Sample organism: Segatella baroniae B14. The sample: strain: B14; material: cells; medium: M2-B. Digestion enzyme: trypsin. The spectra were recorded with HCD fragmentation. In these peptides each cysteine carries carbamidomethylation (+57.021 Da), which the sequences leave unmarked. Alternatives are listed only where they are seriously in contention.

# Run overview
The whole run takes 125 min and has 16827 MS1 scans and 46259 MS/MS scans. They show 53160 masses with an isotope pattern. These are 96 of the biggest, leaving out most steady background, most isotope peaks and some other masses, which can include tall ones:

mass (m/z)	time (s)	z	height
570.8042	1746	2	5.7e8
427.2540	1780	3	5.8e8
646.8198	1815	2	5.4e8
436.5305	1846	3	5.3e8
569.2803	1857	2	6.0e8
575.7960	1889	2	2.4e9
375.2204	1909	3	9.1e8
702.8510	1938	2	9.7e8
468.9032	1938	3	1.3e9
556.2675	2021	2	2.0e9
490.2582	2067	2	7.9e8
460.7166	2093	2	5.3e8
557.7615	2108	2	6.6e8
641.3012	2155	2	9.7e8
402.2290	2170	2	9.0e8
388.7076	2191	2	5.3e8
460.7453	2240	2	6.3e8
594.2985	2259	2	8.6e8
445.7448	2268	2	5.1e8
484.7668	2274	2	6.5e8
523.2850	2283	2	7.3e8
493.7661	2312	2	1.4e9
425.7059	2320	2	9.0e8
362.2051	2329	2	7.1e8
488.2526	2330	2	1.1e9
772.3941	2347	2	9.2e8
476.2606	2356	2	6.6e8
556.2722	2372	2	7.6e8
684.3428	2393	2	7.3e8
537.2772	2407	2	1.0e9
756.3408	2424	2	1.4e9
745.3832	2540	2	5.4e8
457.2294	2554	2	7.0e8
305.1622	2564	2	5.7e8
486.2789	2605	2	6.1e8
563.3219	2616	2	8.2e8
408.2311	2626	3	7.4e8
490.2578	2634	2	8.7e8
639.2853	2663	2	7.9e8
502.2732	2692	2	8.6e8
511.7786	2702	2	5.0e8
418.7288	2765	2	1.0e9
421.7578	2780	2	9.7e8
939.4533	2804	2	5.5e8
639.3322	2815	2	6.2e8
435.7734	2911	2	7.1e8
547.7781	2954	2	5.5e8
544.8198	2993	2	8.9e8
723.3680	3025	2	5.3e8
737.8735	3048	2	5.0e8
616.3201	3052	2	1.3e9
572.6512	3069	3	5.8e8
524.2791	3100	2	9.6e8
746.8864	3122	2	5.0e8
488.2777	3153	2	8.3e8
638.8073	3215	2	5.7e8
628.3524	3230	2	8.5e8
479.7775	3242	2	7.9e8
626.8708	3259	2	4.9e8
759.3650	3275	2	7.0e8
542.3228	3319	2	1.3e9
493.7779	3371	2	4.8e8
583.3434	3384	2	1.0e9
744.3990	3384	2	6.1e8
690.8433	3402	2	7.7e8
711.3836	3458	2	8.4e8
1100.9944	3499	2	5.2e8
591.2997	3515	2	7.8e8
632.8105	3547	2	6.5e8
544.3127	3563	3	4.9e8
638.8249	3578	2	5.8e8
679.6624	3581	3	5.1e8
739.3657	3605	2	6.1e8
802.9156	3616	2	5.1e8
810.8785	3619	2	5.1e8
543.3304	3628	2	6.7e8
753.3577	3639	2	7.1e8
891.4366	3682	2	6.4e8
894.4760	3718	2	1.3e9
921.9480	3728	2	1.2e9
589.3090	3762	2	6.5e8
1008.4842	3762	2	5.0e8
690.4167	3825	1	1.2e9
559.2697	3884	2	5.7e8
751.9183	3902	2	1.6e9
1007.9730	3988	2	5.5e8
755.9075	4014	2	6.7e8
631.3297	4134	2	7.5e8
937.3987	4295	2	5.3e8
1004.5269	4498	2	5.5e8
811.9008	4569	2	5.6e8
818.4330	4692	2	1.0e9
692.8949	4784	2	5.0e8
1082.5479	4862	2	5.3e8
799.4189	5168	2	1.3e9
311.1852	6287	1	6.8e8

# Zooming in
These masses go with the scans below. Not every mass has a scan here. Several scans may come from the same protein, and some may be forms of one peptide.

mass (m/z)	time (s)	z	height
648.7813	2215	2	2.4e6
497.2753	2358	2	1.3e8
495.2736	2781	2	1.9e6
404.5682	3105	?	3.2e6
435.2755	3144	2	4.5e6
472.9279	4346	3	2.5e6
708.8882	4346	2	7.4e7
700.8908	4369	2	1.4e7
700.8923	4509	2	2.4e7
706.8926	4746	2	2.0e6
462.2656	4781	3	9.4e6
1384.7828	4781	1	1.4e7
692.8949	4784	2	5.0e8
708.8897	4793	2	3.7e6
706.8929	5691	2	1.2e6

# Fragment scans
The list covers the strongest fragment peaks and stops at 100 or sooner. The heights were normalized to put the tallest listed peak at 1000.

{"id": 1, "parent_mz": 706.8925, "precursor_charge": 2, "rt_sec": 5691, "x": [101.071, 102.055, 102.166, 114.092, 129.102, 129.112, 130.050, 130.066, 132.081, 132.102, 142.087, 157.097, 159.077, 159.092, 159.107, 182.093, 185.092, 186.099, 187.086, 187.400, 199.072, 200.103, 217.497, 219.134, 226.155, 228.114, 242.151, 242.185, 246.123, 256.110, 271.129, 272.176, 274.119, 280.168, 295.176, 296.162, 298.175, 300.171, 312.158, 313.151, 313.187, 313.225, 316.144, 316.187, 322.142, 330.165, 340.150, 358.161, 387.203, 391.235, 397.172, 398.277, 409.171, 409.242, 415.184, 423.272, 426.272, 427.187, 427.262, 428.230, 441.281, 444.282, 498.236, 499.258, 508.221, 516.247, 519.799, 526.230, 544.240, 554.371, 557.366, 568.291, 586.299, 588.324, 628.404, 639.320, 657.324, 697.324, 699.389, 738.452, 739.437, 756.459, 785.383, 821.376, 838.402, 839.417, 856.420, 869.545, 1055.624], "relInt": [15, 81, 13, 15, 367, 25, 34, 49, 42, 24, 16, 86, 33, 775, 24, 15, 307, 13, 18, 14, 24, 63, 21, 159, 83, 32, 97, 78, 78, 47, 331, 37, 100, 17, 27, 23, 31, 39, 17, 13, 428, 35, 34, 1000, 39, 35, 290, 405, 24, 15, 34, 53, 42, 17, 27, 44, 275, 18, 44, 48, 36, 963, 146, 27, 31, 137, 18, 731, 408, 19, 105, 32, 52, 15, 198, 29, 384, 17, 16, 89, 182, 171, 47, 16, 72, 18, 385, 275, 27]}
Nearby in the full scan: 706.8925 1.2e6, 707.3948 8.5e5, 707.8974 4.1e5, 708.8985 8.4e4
Candidate: [Formyl]-IESWLQAIKPSL, 90%
Source protein: Flavodoxin (PBR_2474, D8DZB4, Segatella baroniae)
Matched peaks:
m/z 316.187: y3
m/z 444.282: y4
m/z 159.092: immonium W
m/z 526.230: b4-H2O
m/z 313.187: internal LQA
m/z 544.240: b4
m/z 358.161: b3
m/z 856.420: b7
m/z 657.324: b5
m/z 271.129: b2
m/z 185.092: internal PS
m/z 340.150: b3-H2O
m/z 426.272: y4-H2O
m/z 869.545: y8
m/z 628.404: y6
m/z 739.437: y7-NH3
m/z 756.459: y7
m/z 219.134: y2
m/z 516.247: a4
m/z 557.366: y5
m/z 274.119: internal SW
m/z 242.151: internal LQ
m/z 738.452: y7-H2O
m/z 157.097: internal PS-CO
m/z 226.155: internal KP
m/z 102.055: immonium E
m/z 242.185: internal IK
m/z 246.123: internal SW-CO
m/z 838.402: b7-H2O
m/z 200.103: internal QA
m/z 428.230: internal WLQ
m/z 256.110: internal SW-H2O
m/z 785.383: b6
m/z 300.171: internal WL
m/z 272.176: internal WL-CO
m/z 441.281: internal QAIK
m/z 330.165: a3
m/z 313.225: internal AIK
m/z 298.175: y3-H2O
m/z 639.320: b5-H2O
m/z 1055.624: y9
m/z 132.102: y1
m/z 387.203: internal SWL
m/z 519.799: y9-NH3²⁺
m/z 142.087: b1
m/z 114.092: a1
m/z 101.071: immonium Q

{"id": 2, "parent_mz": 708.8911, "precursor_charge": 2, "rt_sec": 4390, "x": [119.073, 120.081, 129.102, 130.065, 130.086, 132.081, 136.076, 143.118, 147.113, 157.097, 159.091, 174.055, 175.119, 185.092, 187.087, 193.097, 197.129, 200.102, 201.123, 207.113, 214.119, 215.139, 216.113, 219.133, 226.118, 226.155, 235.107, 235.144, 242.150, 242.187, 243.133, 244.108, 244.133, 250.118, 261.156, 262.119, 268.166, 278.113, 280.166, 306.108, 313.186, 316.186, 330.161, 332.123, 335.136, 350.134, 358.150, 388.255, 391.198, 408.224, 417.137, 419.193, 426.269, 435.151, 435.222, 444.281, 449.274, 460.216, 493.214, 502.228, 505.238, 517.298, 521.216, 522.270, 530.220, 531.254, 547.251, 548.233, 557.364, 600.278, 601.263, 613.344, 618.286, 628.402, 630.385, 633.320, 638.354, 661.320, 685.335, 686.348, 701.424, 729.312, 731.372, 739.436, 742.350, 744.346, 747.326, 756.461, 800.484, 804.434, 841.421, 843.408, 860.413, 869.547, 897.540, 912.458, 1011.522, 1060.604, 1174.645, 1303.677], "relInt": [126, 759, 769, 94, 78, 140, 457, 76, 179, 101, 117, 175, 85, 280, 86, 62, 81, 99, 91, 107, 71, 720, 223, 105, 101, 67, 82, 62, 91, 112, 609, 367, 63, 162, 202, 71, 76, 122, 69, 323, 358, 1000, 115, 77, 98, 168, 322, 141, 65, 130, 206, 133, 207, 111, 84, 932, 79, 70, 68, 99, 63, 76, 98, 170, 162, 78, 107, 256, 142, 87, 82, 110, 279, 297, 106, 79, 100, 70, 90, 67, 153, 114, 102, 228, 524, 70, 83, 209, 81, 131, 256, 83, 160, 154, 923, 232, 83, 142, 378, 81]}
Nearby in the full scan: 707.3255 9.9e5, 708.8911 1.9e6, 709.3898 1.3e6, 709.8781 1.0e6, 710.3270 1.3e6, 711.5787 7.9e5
Against scan 1, this peptide measures about 4.00 Da heavier. Recurring here: that scan's y2, y3, y4, y5, y6, y7 and y8. Shifted by that mass: that scan's b4 to 548.233, b5 to 661.320, b7 to 860.413.
Candidate: IESW[Dioxidation]LQAIKPSL, 90%
Source protein: Flavodoxin (PBR_2474, D8DZB4, Segatella baroniae)
Matched peaks:
m/z 316.186: y3
m/z 444.281: y4
m/z 215.139: a2
m/z 243.133: b2
m/z 1174.645: y10
m/z 313.186: internal LQA
m/z 628.402: y6
m/z 548.233: b4
m/z 739.436: y7-NH3
m/z 756.461: y7
m/z 426.269: y4-H2O
m/z 417.137: internal ESW[Dioxidation]-H2O
m/z 530.220: b4-H2O
m/z 860.413: b7
m/z 869.547: y8
m/z 557.364: y5
m/z 419.193: internal SW[Dioxidation]L
m/z 159.091: immonium W
m/z 435.151: internal ESW[Dioxidation]
m/z 547.251: internal SW[Dioxidation]LQ
m/z 219.133: y2
m/z 201.123: y2-H2O
m/z 1303.677: y11
m/z 633.320: a5
m/z 531.254: internal W[Dioxidation]LQA
m/z 460.216: internal W[Dioxidation]LQ
m/z 661.320: b5

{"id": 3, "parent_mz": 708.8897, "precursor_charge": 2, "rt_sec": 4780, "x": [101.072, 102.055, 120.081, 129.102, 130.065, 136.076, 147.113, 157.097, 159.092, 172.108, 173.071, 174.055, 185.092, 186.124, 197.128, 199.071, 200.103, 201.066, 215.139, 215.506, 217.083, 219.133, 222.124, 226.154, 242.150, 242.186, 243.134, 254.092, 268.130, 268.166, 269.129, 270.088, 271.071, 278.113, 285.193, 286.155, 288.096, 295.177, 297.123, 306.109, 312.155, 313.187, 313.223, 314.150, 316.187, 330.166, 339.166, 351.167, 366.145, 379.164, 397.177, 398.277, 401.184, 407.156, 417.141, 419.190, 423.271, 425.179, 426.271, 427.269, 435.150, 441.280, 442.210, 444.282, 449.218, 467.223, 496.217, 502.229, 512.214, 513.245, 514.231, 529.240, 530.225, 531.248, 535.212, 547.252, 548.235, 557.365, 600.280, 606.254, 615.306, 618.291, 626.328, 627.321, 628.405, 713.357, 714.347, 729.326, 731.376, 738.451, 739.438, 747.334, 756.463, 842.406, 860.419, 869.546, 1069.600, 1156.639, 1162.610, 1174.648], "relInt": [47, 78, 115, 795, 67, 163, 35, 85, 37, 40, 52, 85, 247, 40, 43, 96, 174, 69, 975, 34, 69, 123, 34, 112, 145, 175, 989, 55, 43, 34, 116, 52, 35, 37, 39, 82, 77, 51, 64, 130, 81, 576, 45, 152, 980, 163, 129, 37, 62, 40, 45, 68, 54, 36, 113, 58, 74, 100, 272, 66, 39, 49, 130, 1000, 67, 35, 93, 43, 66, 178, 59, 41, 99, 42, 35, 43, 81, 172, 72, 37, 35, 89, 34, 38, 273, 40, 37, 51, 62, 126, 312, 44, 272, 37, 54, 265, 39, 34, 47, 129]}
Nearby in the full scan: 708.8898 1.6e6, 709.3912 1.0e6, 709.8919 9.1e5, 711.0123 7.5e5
The same precursor as scan 2, but 6 min later. The peaks in common include scan 2's y2, y3, y4, y5, y6, y7, y8 and y10.
Candidate: IESW[Dioxidation]LQAIKPSL, 90%
Source protein: Flavodoxin (PBR_2474, D8DZB4, Segatella baroniae)
Matched peaks:
m/z 444.282: y4
m/z 243.134: b2
m/z 316.187: y3
m/z 215.139: a2
m/z 313.187: internal LQA
m/z 739.438: y7-NH3
m/z 628.405: y6
m/z 756.463: y7
m/z 426.271: y4-H2O
m/z 869.546: y8
m/z 185.092: internal PS
m/z 242.186: internal IK
m/z 200.103: internal QA
m/z 557.365: y5
m/z 330.166: b3
m/z 242.150: internal LQ
m/z 306.109: internal SW[Dioxidation]
m/z 1174.648: y10
m/z 738.451: y7-H2O
m/z 219.133: y2
m/z 417.141: internal ESW[Dioxidation]-H2O
m/z 226.154: internal KP
m/z 530.225: b4-H2O
m/z 199.071: internal ES-H2O
m/z 157.097: internal PS-CO
m/z 548.235: b4
m/z 312.155: b3-H2O
m/z 102.055: immonium E
m/z 288.096: internal SW[Dioxidation]-H2O
m/z 217.083: internal ES
m/z 419.190: internal SW[Dioxidation]L
m/z 860.419: b7
m/z 401.184: internal SW[Dioxidation]L-H2O
m/z 441.280: internal QAIK
m/z 101.072: immonium Q
m/z 313.223: internal AIK
m/z 547.252: internal SW[Dioxidation]LQ
m/z 172.108: internal QA-CO
m/z 1069.600: y9-H2O
m/z 435.150: internal ESW[Dioxidation]
m/z 159.092: immonium W
m/z 842.406: b7-H2O
m/z 278.113: internal SW[Dioxidation]-CO
m/z 1156.639: y10-H2O

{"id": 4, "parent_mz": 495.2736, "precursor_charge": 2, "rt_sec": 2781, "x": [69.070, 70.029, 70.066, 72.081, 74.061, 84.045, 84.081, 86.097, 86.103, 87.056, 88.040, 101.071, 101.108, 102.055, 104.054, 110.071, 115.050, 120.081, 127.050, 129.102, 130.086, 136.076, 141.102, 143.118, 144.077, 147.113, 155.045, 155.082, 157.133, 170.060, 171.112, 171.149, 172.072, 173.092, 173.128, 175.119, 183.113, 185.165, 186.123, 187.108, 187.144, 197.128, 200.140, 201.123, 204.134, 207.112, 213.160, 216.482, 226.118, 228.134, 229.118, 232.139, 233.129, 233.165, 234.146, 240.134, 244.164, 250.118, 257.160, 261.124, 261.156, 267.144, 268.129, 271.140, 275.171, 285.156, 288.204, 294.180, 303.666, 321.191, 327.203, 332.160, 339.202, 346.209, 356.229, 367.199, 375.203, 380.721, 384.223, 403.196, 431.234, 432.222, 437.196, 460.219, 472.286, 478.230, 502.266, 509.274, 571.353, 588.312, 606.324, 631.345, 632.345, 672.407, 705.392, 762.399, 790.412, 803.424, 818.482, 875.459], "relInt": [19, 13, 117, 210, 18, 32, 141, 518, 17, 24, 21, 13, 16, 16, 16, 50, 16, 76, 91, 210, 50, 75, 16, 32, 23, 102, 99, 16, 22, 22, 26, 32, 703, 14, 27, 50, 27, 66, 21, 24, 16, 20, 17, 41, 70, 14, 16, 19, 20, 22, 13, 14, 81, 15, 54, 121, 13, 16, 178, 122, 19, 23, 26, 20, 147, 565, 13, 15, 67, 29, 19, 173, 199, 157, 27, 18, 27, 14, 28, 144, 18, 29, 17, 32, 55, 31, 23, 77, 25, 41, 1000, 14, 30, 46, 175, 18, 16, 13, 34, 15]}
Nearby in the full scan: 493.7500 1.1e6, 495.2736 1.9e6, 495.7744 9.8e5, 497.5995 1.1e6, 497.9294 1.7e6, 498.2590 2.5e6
Candidate: GNLVPYAAGK, 99%
Source protein: Cellobiose phosphorylase (PBR_1267, D8DTL6, Segatella baroniae)
Matched peaks:
m/z 606.324: y6
m/z 172.072: b2
m/z 285.156: b3
m/z 86.097: immonium L/I
m/z 129.102: y1-H2O
m/z 72.081: immonium V
m/z 257.160: a3
m/z 705.392: y7
m/z 332.160: internal PYA
m/z 346.209: y4
m/z 275.171: y3
m/z 403.196: internal PYAA
m/z 84.081: immonium K-NH3
m/z 261.124: internal PY
m/z 70.066: immonium P
m/z 147.113: y1
m/z 155.045: b2-NH3
m/z 233.129: internal PY-CO
m/z 509.274: y5
m/z 136.076: immonium Y
m/z 204.134: y2
m/z 303.666: y6²⁺
m/z 185.165: internal LV-CO
m/z 130.086: y1-NH3
m/z 818.482: y8
m/z 460.219: internal PYAAG
m/z 384.223: b4
m/z 356.229: a4
m/z 268.129: b3-NH3
m/z 87.056: immonium N
m/z 187.108: y2-NH3
m/z 267.144: b3-H2O
m/z 144.077: a2
m/z 228.134: internal NL
m/z 186.123: y2-H2O
m/z 197.128: internal VP
m/z 327.203: internal NLV
m/z 367.199: b4-NH3
m/z 200.140: internal NL-CO
m/z 101.108: immonium K
m/z 213.160: internal LV

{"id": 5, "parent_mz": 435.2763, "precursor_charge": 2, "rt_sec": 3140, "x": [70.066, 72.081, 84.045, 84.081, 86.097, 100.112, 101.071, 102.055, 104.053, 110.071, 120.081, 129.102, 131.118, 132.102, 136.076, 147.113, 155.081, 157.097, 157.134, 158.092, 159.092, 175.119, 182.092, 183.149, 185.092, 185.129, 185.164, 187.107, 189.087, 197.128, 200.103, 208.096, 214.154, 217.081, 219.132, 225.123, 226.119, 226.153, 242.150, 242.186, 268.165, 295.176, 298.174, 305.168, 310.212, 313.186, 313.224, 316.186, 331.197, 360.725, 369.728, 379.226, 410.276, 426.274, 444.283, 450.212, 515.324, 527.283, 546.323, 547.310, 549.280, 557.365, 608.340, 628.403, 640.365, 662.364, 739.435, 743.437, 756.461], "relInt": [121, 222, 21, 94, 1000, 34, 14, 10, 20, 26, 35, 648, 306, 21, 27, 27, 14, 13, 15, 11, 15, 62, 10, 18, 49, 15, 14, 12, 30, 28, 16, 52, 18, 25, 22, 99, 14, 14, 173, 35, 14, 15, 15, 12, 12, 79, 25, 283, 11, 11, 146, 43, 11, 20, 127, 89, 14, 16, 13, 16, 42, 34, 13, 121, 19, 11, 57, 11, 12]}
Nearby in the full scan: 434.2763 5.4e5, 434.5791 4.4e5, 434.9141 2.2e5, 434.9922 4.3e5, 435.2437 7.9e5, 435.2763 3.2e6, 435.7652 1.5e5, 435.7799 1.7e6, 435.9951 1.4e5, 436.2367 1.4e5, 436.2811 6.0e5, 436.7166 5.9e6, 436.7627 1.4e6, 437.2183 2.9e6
Relative to scan 1, the neutral mass is about 543.23 Da lighter. Shared peaks include scan 1's y1, y2, y3, y4, y5, y6 and y7. Shifted by that mass: scan 1's b6 to 242.150 (b2 here), b7 to 313.186 (b3 here).
Candidate: LQAIKPSL, 99%
Source protein: Flavodoxin (PBR_2474, D8DZB4, Segatella baroniae)
Matched peaks:
m/z 86.097: immonium L/I
m/z 316.186: y3
m/z 242.150: b2
m/z 369.728: b7²⁺
m/z 444.283: y4
m/z 70.066: immonium P
m/z 628.403: y6
m/z 225.123: b2-NH3
m/z 84.081: immonium K-NH3
m/z 313.186: b3
m/z 739.435: y7-NH3
m/z 185.092: internal PS
m/z 242.186: internal IK
m/z 557.365: y5
m/z 313.224: internal AIK
m/z 219.132: y2
m/z 84.045: immonium Q-NH3
m/z 132.102: y1
m/z 426.274: b4
m/z 214.154: a2
m/z 200.103: internal QA
m/z 295.176: b3-H2O
m/z 298.174: y3-H2O
m/z 157.134: internal AI-CO
m/z 185.129: internal AI
m/z 101.071: immonium Q
m/z 226.153: internal KP
m/z 157.097: internal PS-CO
m/z 756.461: y7
m/z 360.725: b7-H2O²⁺
m/z 410.276: internal AIKP

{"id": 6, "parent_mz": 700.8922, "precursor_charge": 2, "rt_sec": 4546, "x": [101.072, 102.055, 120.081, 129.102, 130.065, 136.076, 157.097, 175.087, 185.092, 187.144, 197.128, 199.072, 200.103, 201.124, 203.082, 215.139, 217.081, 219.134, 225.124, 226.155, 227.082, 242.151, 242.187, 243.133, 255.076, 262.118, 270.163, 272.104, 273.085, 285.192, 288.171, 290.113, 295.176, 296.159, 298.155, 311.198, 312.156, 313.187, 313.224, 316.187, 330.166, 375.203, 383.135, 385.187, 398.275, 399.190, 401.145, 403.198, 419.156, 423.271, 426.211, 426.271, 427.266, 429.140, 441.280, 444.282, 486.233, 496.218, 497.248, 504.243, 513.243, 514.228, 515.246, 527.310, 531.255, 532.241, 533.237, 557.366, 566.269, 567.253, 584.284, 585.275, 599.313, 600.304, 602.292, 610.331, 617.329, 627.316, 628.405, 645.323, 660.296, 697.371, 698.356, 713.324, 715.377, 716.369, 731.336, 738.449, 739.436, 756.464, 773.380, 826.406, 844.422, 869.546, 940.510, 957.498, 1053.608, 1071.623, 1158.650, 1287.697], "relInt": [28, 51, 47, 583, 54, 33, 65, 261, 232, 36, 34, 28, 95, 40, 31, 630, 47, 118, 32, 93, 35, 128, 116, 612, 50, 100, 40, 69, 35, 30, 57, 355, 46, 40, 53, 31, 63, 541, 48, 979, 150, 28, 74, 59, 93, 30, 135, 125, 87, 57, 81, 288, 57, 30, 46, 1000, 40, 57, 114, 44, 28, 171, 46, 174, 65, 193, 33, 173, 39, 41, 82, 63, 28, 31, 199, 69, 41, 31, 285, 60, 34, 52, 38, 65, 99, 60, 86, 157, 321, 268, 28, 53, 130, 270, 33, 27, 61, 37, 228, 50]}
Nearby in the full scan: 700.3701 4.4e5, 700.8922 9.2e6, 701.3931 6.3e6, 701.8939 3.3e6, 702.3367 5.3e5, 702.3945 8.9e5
Against scan 1, the neutral mass is about 12.00 Da lighter. The peaks in common include that scan's y2, y3, y4, y5, y6, y7 and y8. Shifted by that mass: that scan's b4 to 532.241, b5 to 645.323, b6 to 773.380, b7 to 844.422.
Candidate: IESW[Oxidation]LQAIKPSL, 90%
Source protein: Flavodoxin (PBR_2474, D8DZB4, Segatella baroniae)
Matched peaks:
m/z 444.282: y4
m/z 316.187: y3
m/z 215.139: a2
m/z 243.133: b2
m/z 313.187: internal LQA
m/z 290.113: internal SW[Oxidation]
m/z 739.436: y7-NH3
m/z 426.271: y4-H2O
m/z 628.405: y6
m/z 869.546: y8
m/z 756.464: y7
m/z 185.092: internal PS
m/z 1158.650: y10
m/z 532.241: b4
m/z 527.310: y9-H2O²⁺
m/z 557.366: y5
m/z 514.228: b4-H2O
m/z 738.449: y7-H2O
m/z 330.166: b3
m/z 401.145: internal ESW[Oxidation]-H2O
m/z 844.422: b7
m/z 242.151: internal LQ
m/z 403.198: internal SW[Oxidation]L
m/z 219.134: y2
m/z 242.187: internal IK
m/z 262.118: internal SW[Oxidation]-CO
m/z 200.103: internal QA
m/z 226.155: internal KP
m/z 419.156: internal ESW[Oxidation]
m/z 272.104: internal SW[Oxidation]-H2O
m/z 531.255: internal SW[Oxidation]LQ
m/z 157.097: internal PS-CO
m/z 312.156: b3-H2O
m/z 1053.608: y9-H2O
m/z 645.323: b5
m/z 385.187: internal SW[Oxidation]L-H2O
m/z 826.406: b7-H2O
m/z 102.055: immonium E
m/z 1287.697: y11
m/z 313.224: internal AIK
m/z 217.081: internal ES
m/z 441.280: internal QAIK
m/z 504.243: a4
m/z 617.329: a5
m/z 201.124: y2-H2O
m/z 1071.623: y9
m/z 225.124: b2-H2O
m/z 627.316: b5-H2O
m/z 101.072: immonium Q
m/z 199.072: internal ES-H2O
m/z 773.380: b6
m/z 957.498: b8

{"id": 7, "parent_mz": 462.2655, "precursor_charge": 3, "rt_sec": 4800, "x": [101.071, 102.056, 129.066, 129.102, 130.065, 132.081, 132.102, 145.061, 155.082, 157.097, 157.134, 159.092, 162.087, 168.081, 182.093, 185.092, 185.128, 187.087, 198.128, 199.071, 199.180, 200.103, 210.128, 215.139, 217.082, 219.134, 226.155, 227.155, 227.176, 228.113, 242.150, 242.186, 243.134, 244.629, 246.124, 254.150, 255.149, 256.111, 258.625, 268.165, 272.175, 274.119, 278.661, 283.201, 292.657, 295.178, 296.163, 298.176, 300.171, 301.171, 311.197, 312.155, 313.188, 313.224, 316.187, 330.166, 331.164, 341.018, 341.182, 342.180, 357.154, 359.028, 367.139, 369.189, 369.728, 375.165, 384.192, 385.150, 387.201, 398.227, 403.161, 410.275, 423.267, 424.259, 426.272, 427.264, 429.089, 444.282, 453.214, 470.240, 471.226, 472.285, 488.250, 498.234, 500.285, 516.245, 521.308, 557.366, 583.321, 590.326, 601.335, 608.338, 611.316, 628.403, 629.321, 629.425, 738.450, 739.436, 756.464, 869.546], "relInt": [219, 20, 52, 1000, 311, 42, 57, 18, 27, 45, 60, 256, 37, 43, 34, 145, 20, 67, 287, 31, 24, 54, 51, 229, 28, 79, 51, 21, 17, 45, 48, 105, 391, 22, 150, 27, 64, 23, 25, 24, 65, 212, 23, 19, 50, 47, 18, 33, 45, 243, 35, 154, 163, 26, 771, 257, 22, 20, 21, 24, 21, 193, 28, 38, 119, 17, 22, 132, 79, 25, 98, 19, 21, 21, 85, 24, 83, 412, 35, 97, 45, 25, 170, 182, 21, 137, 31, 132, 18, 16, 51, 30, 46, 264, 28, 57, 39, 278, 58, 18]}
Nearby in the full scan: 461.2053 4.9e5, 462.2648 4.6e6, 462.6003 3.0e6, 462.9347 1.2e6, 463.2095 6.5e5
Compared with scan 6, the neutral mass is about 16.00 Da lighter. Shared peaks include that scan's b3, y2, y3, y4, y5, y6, y7 and y8. Shifted by that mass: scan 6's b4 to 516.245.
Candidate: IESWLQAIKPSL, 99%
Source protein: Flavodoxin (PBR_2474, D8DZB4, Segatella baroniae)
Matched peaks:
m/z 316.187: y3
m/z 444.282: y4
m/z 243.134: b2
m/z 739.436: y7-NH3
m/z 628.403: y6
m/z 330.166: b3
m/z 159.092: immonium W
m/z 215.139: a2
m/z 101.071: immonium Q
m/z 274.119: internal SW
m/z 498.234: b4-H2O
m/z 488.250: a4
m/z 313.188: internal LQA
m/z 312.155: b3-H2O
m/z 246.124: internal SW-CO
m/z 185.092: internal PS
m/z 516.245: b4
m/z 557.366: y5
m/z 385.150: internal ESW-H2O
m/z 369.728: y7-H2O²⁺
m/z 242.186: internal IK
m/z 403.161: internal ESW
m/z 426.272: y4-H2O
m/z 219.134: y2
m/z 387.201: internal SWL
m/z 272.175: internal WL-CO
m/z 157.134: internal AI-CO
m/z 756.464: y7
m/z 132.102: y1
m/z 200.103: internal QA
m/z 226.155: internal KP
m/z 242.150: internal LQ
m/z 611.316: b5-H2O
m/z 157.097: internal PS-CO
m/z 300.171: internal WL
m/z 738.450: y7-H2O
m/z 298.176: y3-H2O
m/z 199.071: internal ES-H2O
m/z 217.082: internal ES
m/z 313.224: internal AIK
m/z 256.111: internal SW-H2O
m/z 102.056: immonium E
m/z 185.128: internal AI
m/z 410.275: internal AIKP
m/z 869.546: y8

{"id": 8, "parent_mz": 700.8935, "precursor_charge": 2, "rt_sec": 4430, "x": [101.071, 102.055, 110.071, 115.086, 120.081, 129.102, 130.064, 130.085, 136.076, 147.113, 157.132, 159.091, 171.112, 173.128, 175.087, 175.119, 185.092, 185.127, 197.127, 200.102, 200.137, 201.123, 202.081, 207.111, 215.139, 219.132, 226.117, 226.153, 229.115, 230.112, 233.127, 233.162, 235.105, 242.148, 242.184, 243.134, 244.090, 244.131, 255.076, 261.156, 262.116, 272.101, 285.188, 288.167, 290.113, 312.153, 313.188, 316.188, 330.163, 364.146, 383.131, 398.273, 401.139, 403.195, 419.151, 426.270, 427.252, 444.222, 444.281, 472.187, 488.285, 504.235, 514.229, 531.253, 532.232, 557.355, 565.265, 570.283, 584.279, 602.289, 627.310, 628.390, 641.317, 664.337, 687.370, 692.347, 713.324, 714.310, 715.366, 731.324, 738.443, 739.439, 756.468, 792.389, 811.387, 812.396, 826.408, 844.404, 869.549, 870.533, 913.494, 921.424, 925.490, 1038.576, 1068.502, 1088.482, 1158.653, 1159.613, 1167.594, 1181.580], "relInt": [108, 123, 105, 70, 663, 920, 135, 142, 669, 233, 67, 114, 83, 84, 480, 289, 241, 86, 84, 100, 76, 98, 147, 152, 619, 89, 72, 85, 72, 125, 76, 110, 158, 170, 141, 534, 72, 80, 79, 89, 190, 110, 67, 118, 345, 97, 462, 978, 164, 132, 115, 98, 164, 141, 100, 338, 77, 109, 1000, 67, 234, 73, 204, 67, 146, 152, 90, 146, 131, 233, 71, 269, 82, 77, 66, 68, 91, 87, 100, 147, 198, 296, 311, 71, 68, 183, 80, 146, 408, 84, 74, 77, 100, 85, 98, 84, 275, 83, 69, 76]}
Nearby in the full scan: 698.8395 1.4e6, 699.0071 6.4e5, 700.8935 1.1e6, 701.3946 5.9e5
The same precursor as scan 6, but 2 min earlier. Shared peaks include scan 6's y2, y3, y4, y5, y6, y7, y8 and y10.
Candidate: IESW[Oxidation]LQAIKPSL, 90%
Source protein: Flavodoxin (PBR_2474, D8DZB4, Segatella baroniae)
Matched peaks:
m/z 444.281: y4
m/z 316.188: y3
m/z 215.139: a2
m/z 243.134: b2
m/z 313.188: internal LQA
m/z 869.549: y8
m/z 426.270: y4-H2O
m/z 756.468: y7
m/z 739.439: y7-NH3
m/z 1158.653: y10
m/z 628.390: y6
m/z 514.229: b4-H2O
m/z 738.443: y7-H2O
m/z 330.163: b3
m/z 557.355: y5
m/z 844.404: b7
m/z 532.232: b4
m/z 403.195: internal SW[Oxidation]L
m/z 102.055: immonium E
m/z 159.091: immonium W
m/z 444.222: internal W[Oxidation]LQ
m/z 101.071: immonium Q
m/z 419.151: internal ESW[Oxidation]
m/z 201.123: y2-H2O
m/z 312.153: b3-H2O
m/z 219.132: y2
m/z 826.408: b7-H2O
m/z 427.252: y4-NH3
m/z 627.310: b5-H2O
m/z 531.253: internal SW[Oxidation]LQ

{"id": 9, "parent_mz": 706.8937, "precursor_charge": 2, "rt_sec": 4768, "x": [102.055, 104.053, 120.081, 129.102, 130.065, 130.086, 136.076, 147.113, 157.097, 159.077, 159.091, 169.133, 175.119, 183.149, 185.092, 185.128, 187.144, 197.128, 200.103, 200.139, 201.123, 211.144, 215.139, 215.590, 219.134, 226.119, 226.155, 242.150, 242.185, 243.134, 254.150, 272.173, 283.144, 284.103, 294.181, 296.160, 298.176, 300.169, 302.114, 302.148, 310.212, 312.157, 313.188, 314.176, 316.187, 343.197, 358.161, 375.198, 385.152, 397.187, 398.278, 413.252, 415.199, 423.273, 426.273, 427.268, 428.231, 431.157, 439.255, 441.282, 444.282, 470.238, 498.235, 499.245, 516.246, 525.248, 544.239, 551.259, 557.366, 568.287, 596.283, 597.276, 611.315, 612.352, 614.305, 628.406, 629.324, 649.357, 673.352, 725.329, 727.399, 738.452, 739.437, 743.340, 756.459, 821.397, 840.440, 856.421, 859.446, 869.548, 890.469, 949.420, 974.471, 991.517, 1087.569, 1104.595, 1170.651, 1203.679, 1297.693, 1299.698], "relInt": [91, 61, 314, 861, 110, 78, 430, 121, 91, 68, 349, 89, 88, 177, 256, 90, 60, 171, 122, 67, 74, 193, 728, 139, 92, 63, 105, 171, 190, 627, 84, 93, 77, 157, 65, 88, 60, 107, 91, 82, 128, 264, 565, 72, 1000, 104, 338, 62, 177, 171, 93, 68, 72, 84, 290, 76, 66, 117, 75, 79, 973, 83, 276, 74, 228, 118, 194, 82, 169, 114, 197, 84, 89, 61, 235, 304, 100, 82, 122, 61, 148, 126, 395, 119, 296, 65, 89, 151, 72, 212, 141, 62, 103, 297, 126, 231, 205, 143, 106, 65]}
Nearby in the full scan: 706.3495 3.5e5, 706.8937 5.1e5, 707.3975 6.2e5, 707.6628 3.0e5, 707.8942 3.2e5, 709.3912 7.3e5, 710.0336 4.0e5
Same precursor as scan 1, but 15 min earlier. A modification may sit on another residue here, which would move the fragments between the two sites. The peaks in common include scan 1's b7, y2, y3, y4, y5, y6, y7 and y8.
Candidate: IES[Formyl]WLQAIKPSL, 90%
Source protein: Flavodoxin (PBR_2474, D8DZB4, Segatella baroniae)
Matched peaks:
m/z 316.187: y3
m/z 444.282: y4
m/z 215.139: a2
m/z 243.134: b2
m/z 313.188: internal LQA
m/z 739.437: y7-NH3
m/z 159.091: immonium W
m/z 358.161: b3
m/z 628.406: y6
m/z 756.459: y7
m/z 426.273: y4-H2O
m/z 516.246: a4
m/z 869.548: y8
m/z 1170.651: y10
m/z 544.239: b4
m/z 397.187: internal S[Formyl]WL-H2O
m/z 557.366: y5
m/z 856.421: b7
m/z 738.452: y7-H2O
m/z 431.157: internal ES[Formyl]W
m/z 219.134: y2
m/z 102.055: immonium E
m/z 441.282: internal QAIK
m/z 201.123: y2-H2O
m/z 415.199: internal S[Formyl]WL
m/z 428.231: internal WLQ
m/z 1299.698: y11
m/z 298.176: y3-H2O

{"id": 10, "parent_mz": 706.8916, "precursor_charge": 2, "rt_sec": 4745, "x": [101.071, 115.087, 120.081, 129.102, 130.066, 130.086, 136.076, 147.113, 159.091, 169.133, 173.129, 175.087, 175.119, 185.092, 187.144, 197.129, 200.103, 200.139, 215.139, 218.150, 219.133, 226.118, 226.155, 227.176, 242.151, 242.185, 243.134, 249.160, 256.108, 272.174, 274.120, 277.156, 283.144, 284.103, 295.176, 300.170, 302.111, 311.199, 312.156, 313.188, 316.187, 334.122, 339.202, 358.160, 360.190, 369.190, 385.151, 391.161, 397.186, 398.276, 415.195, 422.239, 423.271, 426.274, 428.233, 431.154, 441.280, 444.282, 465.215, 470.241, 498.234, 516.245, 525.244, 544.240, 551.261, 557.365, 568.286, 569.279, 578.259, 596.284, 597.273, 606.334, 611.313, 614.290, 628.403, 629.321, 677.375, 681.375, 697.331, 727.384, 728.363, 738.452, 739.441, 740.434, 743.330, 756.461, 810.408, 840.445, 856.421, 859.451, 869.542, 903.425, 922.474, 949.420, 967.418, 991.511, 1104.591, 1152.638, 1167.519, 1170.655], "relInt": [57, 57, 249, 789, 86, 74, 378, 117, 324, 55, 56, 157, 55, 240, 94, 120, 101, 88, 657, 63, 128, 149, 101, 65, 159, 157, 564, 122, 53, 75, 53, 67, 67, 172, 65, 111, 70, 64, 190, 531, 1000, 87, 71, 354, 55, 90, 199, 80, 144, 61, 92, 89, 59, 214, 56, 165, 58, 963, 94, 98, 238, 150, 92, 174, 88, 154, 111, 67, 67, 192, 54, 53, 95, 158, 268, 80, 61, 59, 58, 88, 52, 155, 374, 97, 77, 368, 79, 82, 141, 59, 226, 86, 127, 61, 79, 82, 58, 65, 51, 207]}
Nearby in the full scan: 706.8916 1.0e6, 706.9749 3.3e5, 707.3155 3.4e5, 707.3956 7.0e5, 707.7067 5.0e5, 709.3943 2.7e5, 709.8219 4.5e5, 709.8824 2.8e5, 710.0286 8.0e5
Same precursor as scan 1, but 16 min earlier. A modification may sit on another residue here, which would move the fragments between the two sites. The peaks in common include scan 1's b7, y2, y3, y4, y5, y6, y7 and y8.
Candidate: IES[Formyl]WLQAIKPSL, 85%
Source protein: Flavodoxin (PBR_2474, D8DZB4, Segatella baroniae)
Matched peaks:
m/z 316.187: y3
m/z 444.282: y4
m/z 215.139: a2
m/z 243.134: b2
m/z 313.188: internal LQA
m/z 739.441: y7-NH3
m/z 756.461: y7
m/z 358.160: b3
m/z 159.091: immonium W
m/z 628.403: y6
m/z 185.092: internal PS
m/z 869.542: y8
m/z 426.274: y4-H2O
m/z 1170.655: y10
m/z 544.240: b4
m/z 284.103: internal S[Formyl]W-H2O
m/z 431.154: internal ES[Formyl]W
m/z 242.151: internal LQ
m/z 242.185: internal IK
m/z 738.452: y7-H2O
m/z 557.365: y5
m/z 516.245: a4
m/z 397.186: internal S[Formyl]WL-H2O
m/z 856.421: b7
m/z 219.133: y2
m/z 300.170: internal WL
m/z 200.103: internal QA
m/z 226.155: internal KP
m/z 415.195: internal S[Formyl]WL
m/z 272.174: internal WL-CO
m/z 302.111: internal S[Formyl]W
m/z 1152.638: y10-H2O
m/z 441.280: internal QAIK
m/z 101.071: immonium Q
m/z 274.120: internal S[Formyl]W-CO

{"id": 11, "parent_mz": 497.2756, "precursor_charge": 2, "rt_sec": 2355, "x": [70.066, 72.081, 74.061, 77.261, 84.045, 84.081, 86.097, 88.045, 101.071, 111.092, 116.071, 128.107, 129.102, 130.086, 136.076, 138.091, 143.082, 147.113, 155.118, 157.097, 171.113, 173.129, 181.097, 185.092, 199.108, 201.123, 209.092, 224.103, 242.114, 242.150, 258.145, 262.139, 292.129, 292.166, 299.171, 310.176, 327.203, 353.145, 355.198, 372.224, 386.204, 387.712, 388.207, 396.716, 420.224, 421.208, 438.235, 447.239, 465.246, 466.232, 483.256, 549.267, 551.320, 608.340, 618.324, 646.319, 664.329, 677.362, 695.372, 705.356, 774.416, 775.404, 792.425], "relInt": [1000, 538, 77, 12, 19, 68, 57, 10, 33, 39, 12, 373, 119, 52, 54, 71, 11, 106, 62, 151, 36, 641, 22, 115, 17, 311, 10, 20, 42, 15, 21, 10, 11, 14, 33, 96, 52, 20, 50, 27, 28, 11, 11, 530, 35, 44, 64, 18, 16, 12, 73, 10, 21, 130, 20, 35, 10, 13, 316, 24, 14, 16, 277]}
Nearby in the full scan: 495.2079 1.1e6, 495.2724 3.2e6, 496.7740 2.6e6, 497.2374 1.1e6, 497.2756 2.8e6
Candidate: VTPSGLQYK via the M+1 peak, 90%
Matched peaks:
m/z 70.066: immonium P
m/z 173.129: a2
m/z 72.081: immonium V
m/z 396.716: y7²⁺
m/z 695.372: y6
m/z 201.123: b2
m/z 792.425: y7
m/z 157.097: internal PS-CO
m/z 608.340: y5
m/z 129.102: y1-H2O
m/z 185.092: internal PS
m/z 147.113: y1
m/z 310.176: y2
m/z 74.061: immonium T
m/z 483.256: internal PSGLQ
m/z 84.081: immonium K-NH3
m/z 438.235: y3
m/z 86.097: immonium L/I
m/z 136.076: immonium Y
m/z 130.086: y1-NH3
m/z 355.198: internal PSGL
m/z 421.208: y3-NH3
m/z 242.114: internal PSG
m/z 171.113: internal GL
m/z 420.224: y3-H2O
m/z 646.319: internal PSGLQY
m/z 101.071: immonium Q
m/z 299.171: internal GLQ
m/z 386.204: internal SGLQ
m/z 181.097: internal TP-H2O
m/z 551.320: y4
m/z 258.145: internal SGL
m/z 224.103: internal PSG-H2O
m/z 84.045: immonium Q-NH3
m/z 447.239: y8²⁺
m/z 199.108: internal TP
m/z 775.404: y7-NH3
m/z 242.150: internal LQ
m/z 774.416: y7-H2O
m/z 292.166: y2-H2O
m/z 677.362: y6-H2O
m/z 292.129: internal QY
m/z 387.712: y7-H2O²⁺
m/z 388.207: y7-NH3²⁺

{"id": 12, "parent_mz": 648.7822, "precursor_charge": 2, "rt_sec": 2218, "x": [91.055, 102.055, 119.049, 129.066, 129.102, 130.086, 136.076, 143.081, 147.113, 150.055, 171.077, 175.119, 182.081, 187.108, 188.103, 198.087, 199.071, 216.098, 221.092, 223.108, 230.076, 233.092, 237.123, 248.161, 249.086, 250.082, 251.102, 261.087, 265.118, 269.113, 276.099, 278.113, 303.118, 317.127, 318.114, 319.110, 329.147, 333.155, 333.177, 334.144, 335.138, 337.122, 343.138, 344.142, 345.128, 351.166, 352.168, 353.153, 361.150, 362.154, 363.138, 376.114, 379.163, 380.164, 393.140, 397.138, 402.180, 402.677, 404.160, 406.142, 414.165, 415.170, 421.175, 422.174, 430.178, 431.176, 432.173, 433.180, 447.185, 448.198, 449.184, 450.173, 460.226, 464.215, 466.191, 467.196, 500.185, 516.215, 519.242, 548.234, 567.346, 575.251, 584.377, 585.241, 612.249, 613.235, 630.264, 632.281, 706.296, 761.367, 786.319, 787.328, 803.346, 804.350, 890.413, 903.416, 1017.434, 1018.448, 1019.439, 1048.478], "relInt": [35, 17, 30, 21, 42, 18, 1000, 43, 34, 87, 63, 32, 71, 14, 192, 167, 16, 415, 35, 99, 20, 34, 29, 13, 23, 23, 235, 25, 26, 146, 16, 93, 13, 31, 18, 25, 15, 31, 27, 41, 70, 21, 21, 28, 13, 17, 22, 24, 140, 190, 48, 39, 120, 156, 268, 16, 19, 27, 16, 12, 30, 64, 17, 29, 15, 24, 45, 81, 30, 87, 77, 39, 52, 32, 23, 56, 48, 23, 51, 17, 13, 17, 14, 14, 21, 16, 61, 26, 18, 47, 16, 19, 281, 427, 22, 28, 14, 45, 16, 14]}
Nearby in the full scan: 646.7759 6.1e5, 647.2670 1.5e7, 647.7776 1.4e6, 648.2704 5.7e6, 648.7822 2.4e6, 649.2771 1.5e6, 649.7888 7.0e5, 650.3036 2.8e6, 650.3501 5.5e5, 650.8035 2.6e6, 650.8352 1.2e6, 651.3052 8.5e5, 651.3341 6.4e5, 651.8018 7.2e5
Candidate: YNDVPMDNNGR via the M+2 peak, 99%
Source protein: Cellobiose phosphorylase (PBR_1267, D8DTL6, Segatella baroniae)
Matched peaks:
m/z 136.076: immonium Y
m/z 804.350: y7+i
m/z 803.346: y7
m/z 393.140: b3
m/z 278.113: b2
m/z 460.226: y4
m/z 376.114: b3-NH3
m/z 175.119: y1
m/z 261.087: b2-NH3
m/z 787.328: y7-NH3+i
m/z 402.180: y7²⁺
m/z 706.296: y6
m/z 575.251: y5
m/z 786.319: y7-NH3
m/z 329.147: internal NDV
m/z 1017.434: y9

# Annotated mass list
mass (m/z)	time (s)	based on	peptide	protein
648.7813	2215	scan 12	YNDVPMDNNGR via the M+2 peak	Cellobiose phosphorylase (D8DTL6)
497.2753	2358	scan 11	VTPSGLQYK via the M+1 peak	-
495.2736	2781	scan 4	GNLVPYAAGK	Cellobiose phosphorylase (D8DTL6)
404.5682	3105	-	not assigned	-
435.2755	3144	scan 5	LQAIKPSL	Flavodoxin (D8DZB4)
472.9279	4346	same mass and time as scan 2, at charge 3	IESW[Dioxidation]LQAIKPSL	Flavodoxin (D8DZB4)
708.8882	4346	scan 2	IESW[Dioxidation]LQAIKPSL	Flavodoxin (D8DZB4)
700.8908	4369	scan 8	IESW[Oxidation]LQAIKPSL	Flavodoxin (D8DZB4)
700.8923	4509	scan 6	IESW[Oxidation]LQAIKPSL	Flavodoxin (D8DZB4)
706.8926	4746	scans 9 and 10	IES[Formyl]WLQAIKPSL	Flavodoxin (D8DZB4)
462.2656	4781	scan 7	IESWLQAIKPSL	Flavodoxin (D8DZB4)
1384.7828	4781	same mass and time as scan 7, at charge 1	IESWLQAIKPSL	Flavodoxin (D8DZB4)
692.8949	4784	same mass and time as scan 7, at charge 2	IESWLQAIKPSL	Flavodoxin (D8DZB4)
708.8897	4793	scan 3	IESW[Dioxidation]LQAIKPSL	Flavodoxin (D8DZB4)
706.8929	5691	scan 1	[Formyl]-IESWLQAIKPSL	Flavodoxin (D8DZB4)

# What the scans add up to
- Scans 1, 2, 3, 5, 6, 7, 8, 9 and 10: 2 peptides of Flavodoxin (PBR_2474, D8DZB4, Segatella baroniae). These scans cover residues 153-164 of its 164 residues.
- Scans 4 and 12: 2 peptides of Cellobiose phosphorylase (PBR_1267, D8DTL6, Segatella baroniae). These scans cover residues 63-73 and 797-806 of its 813 residues.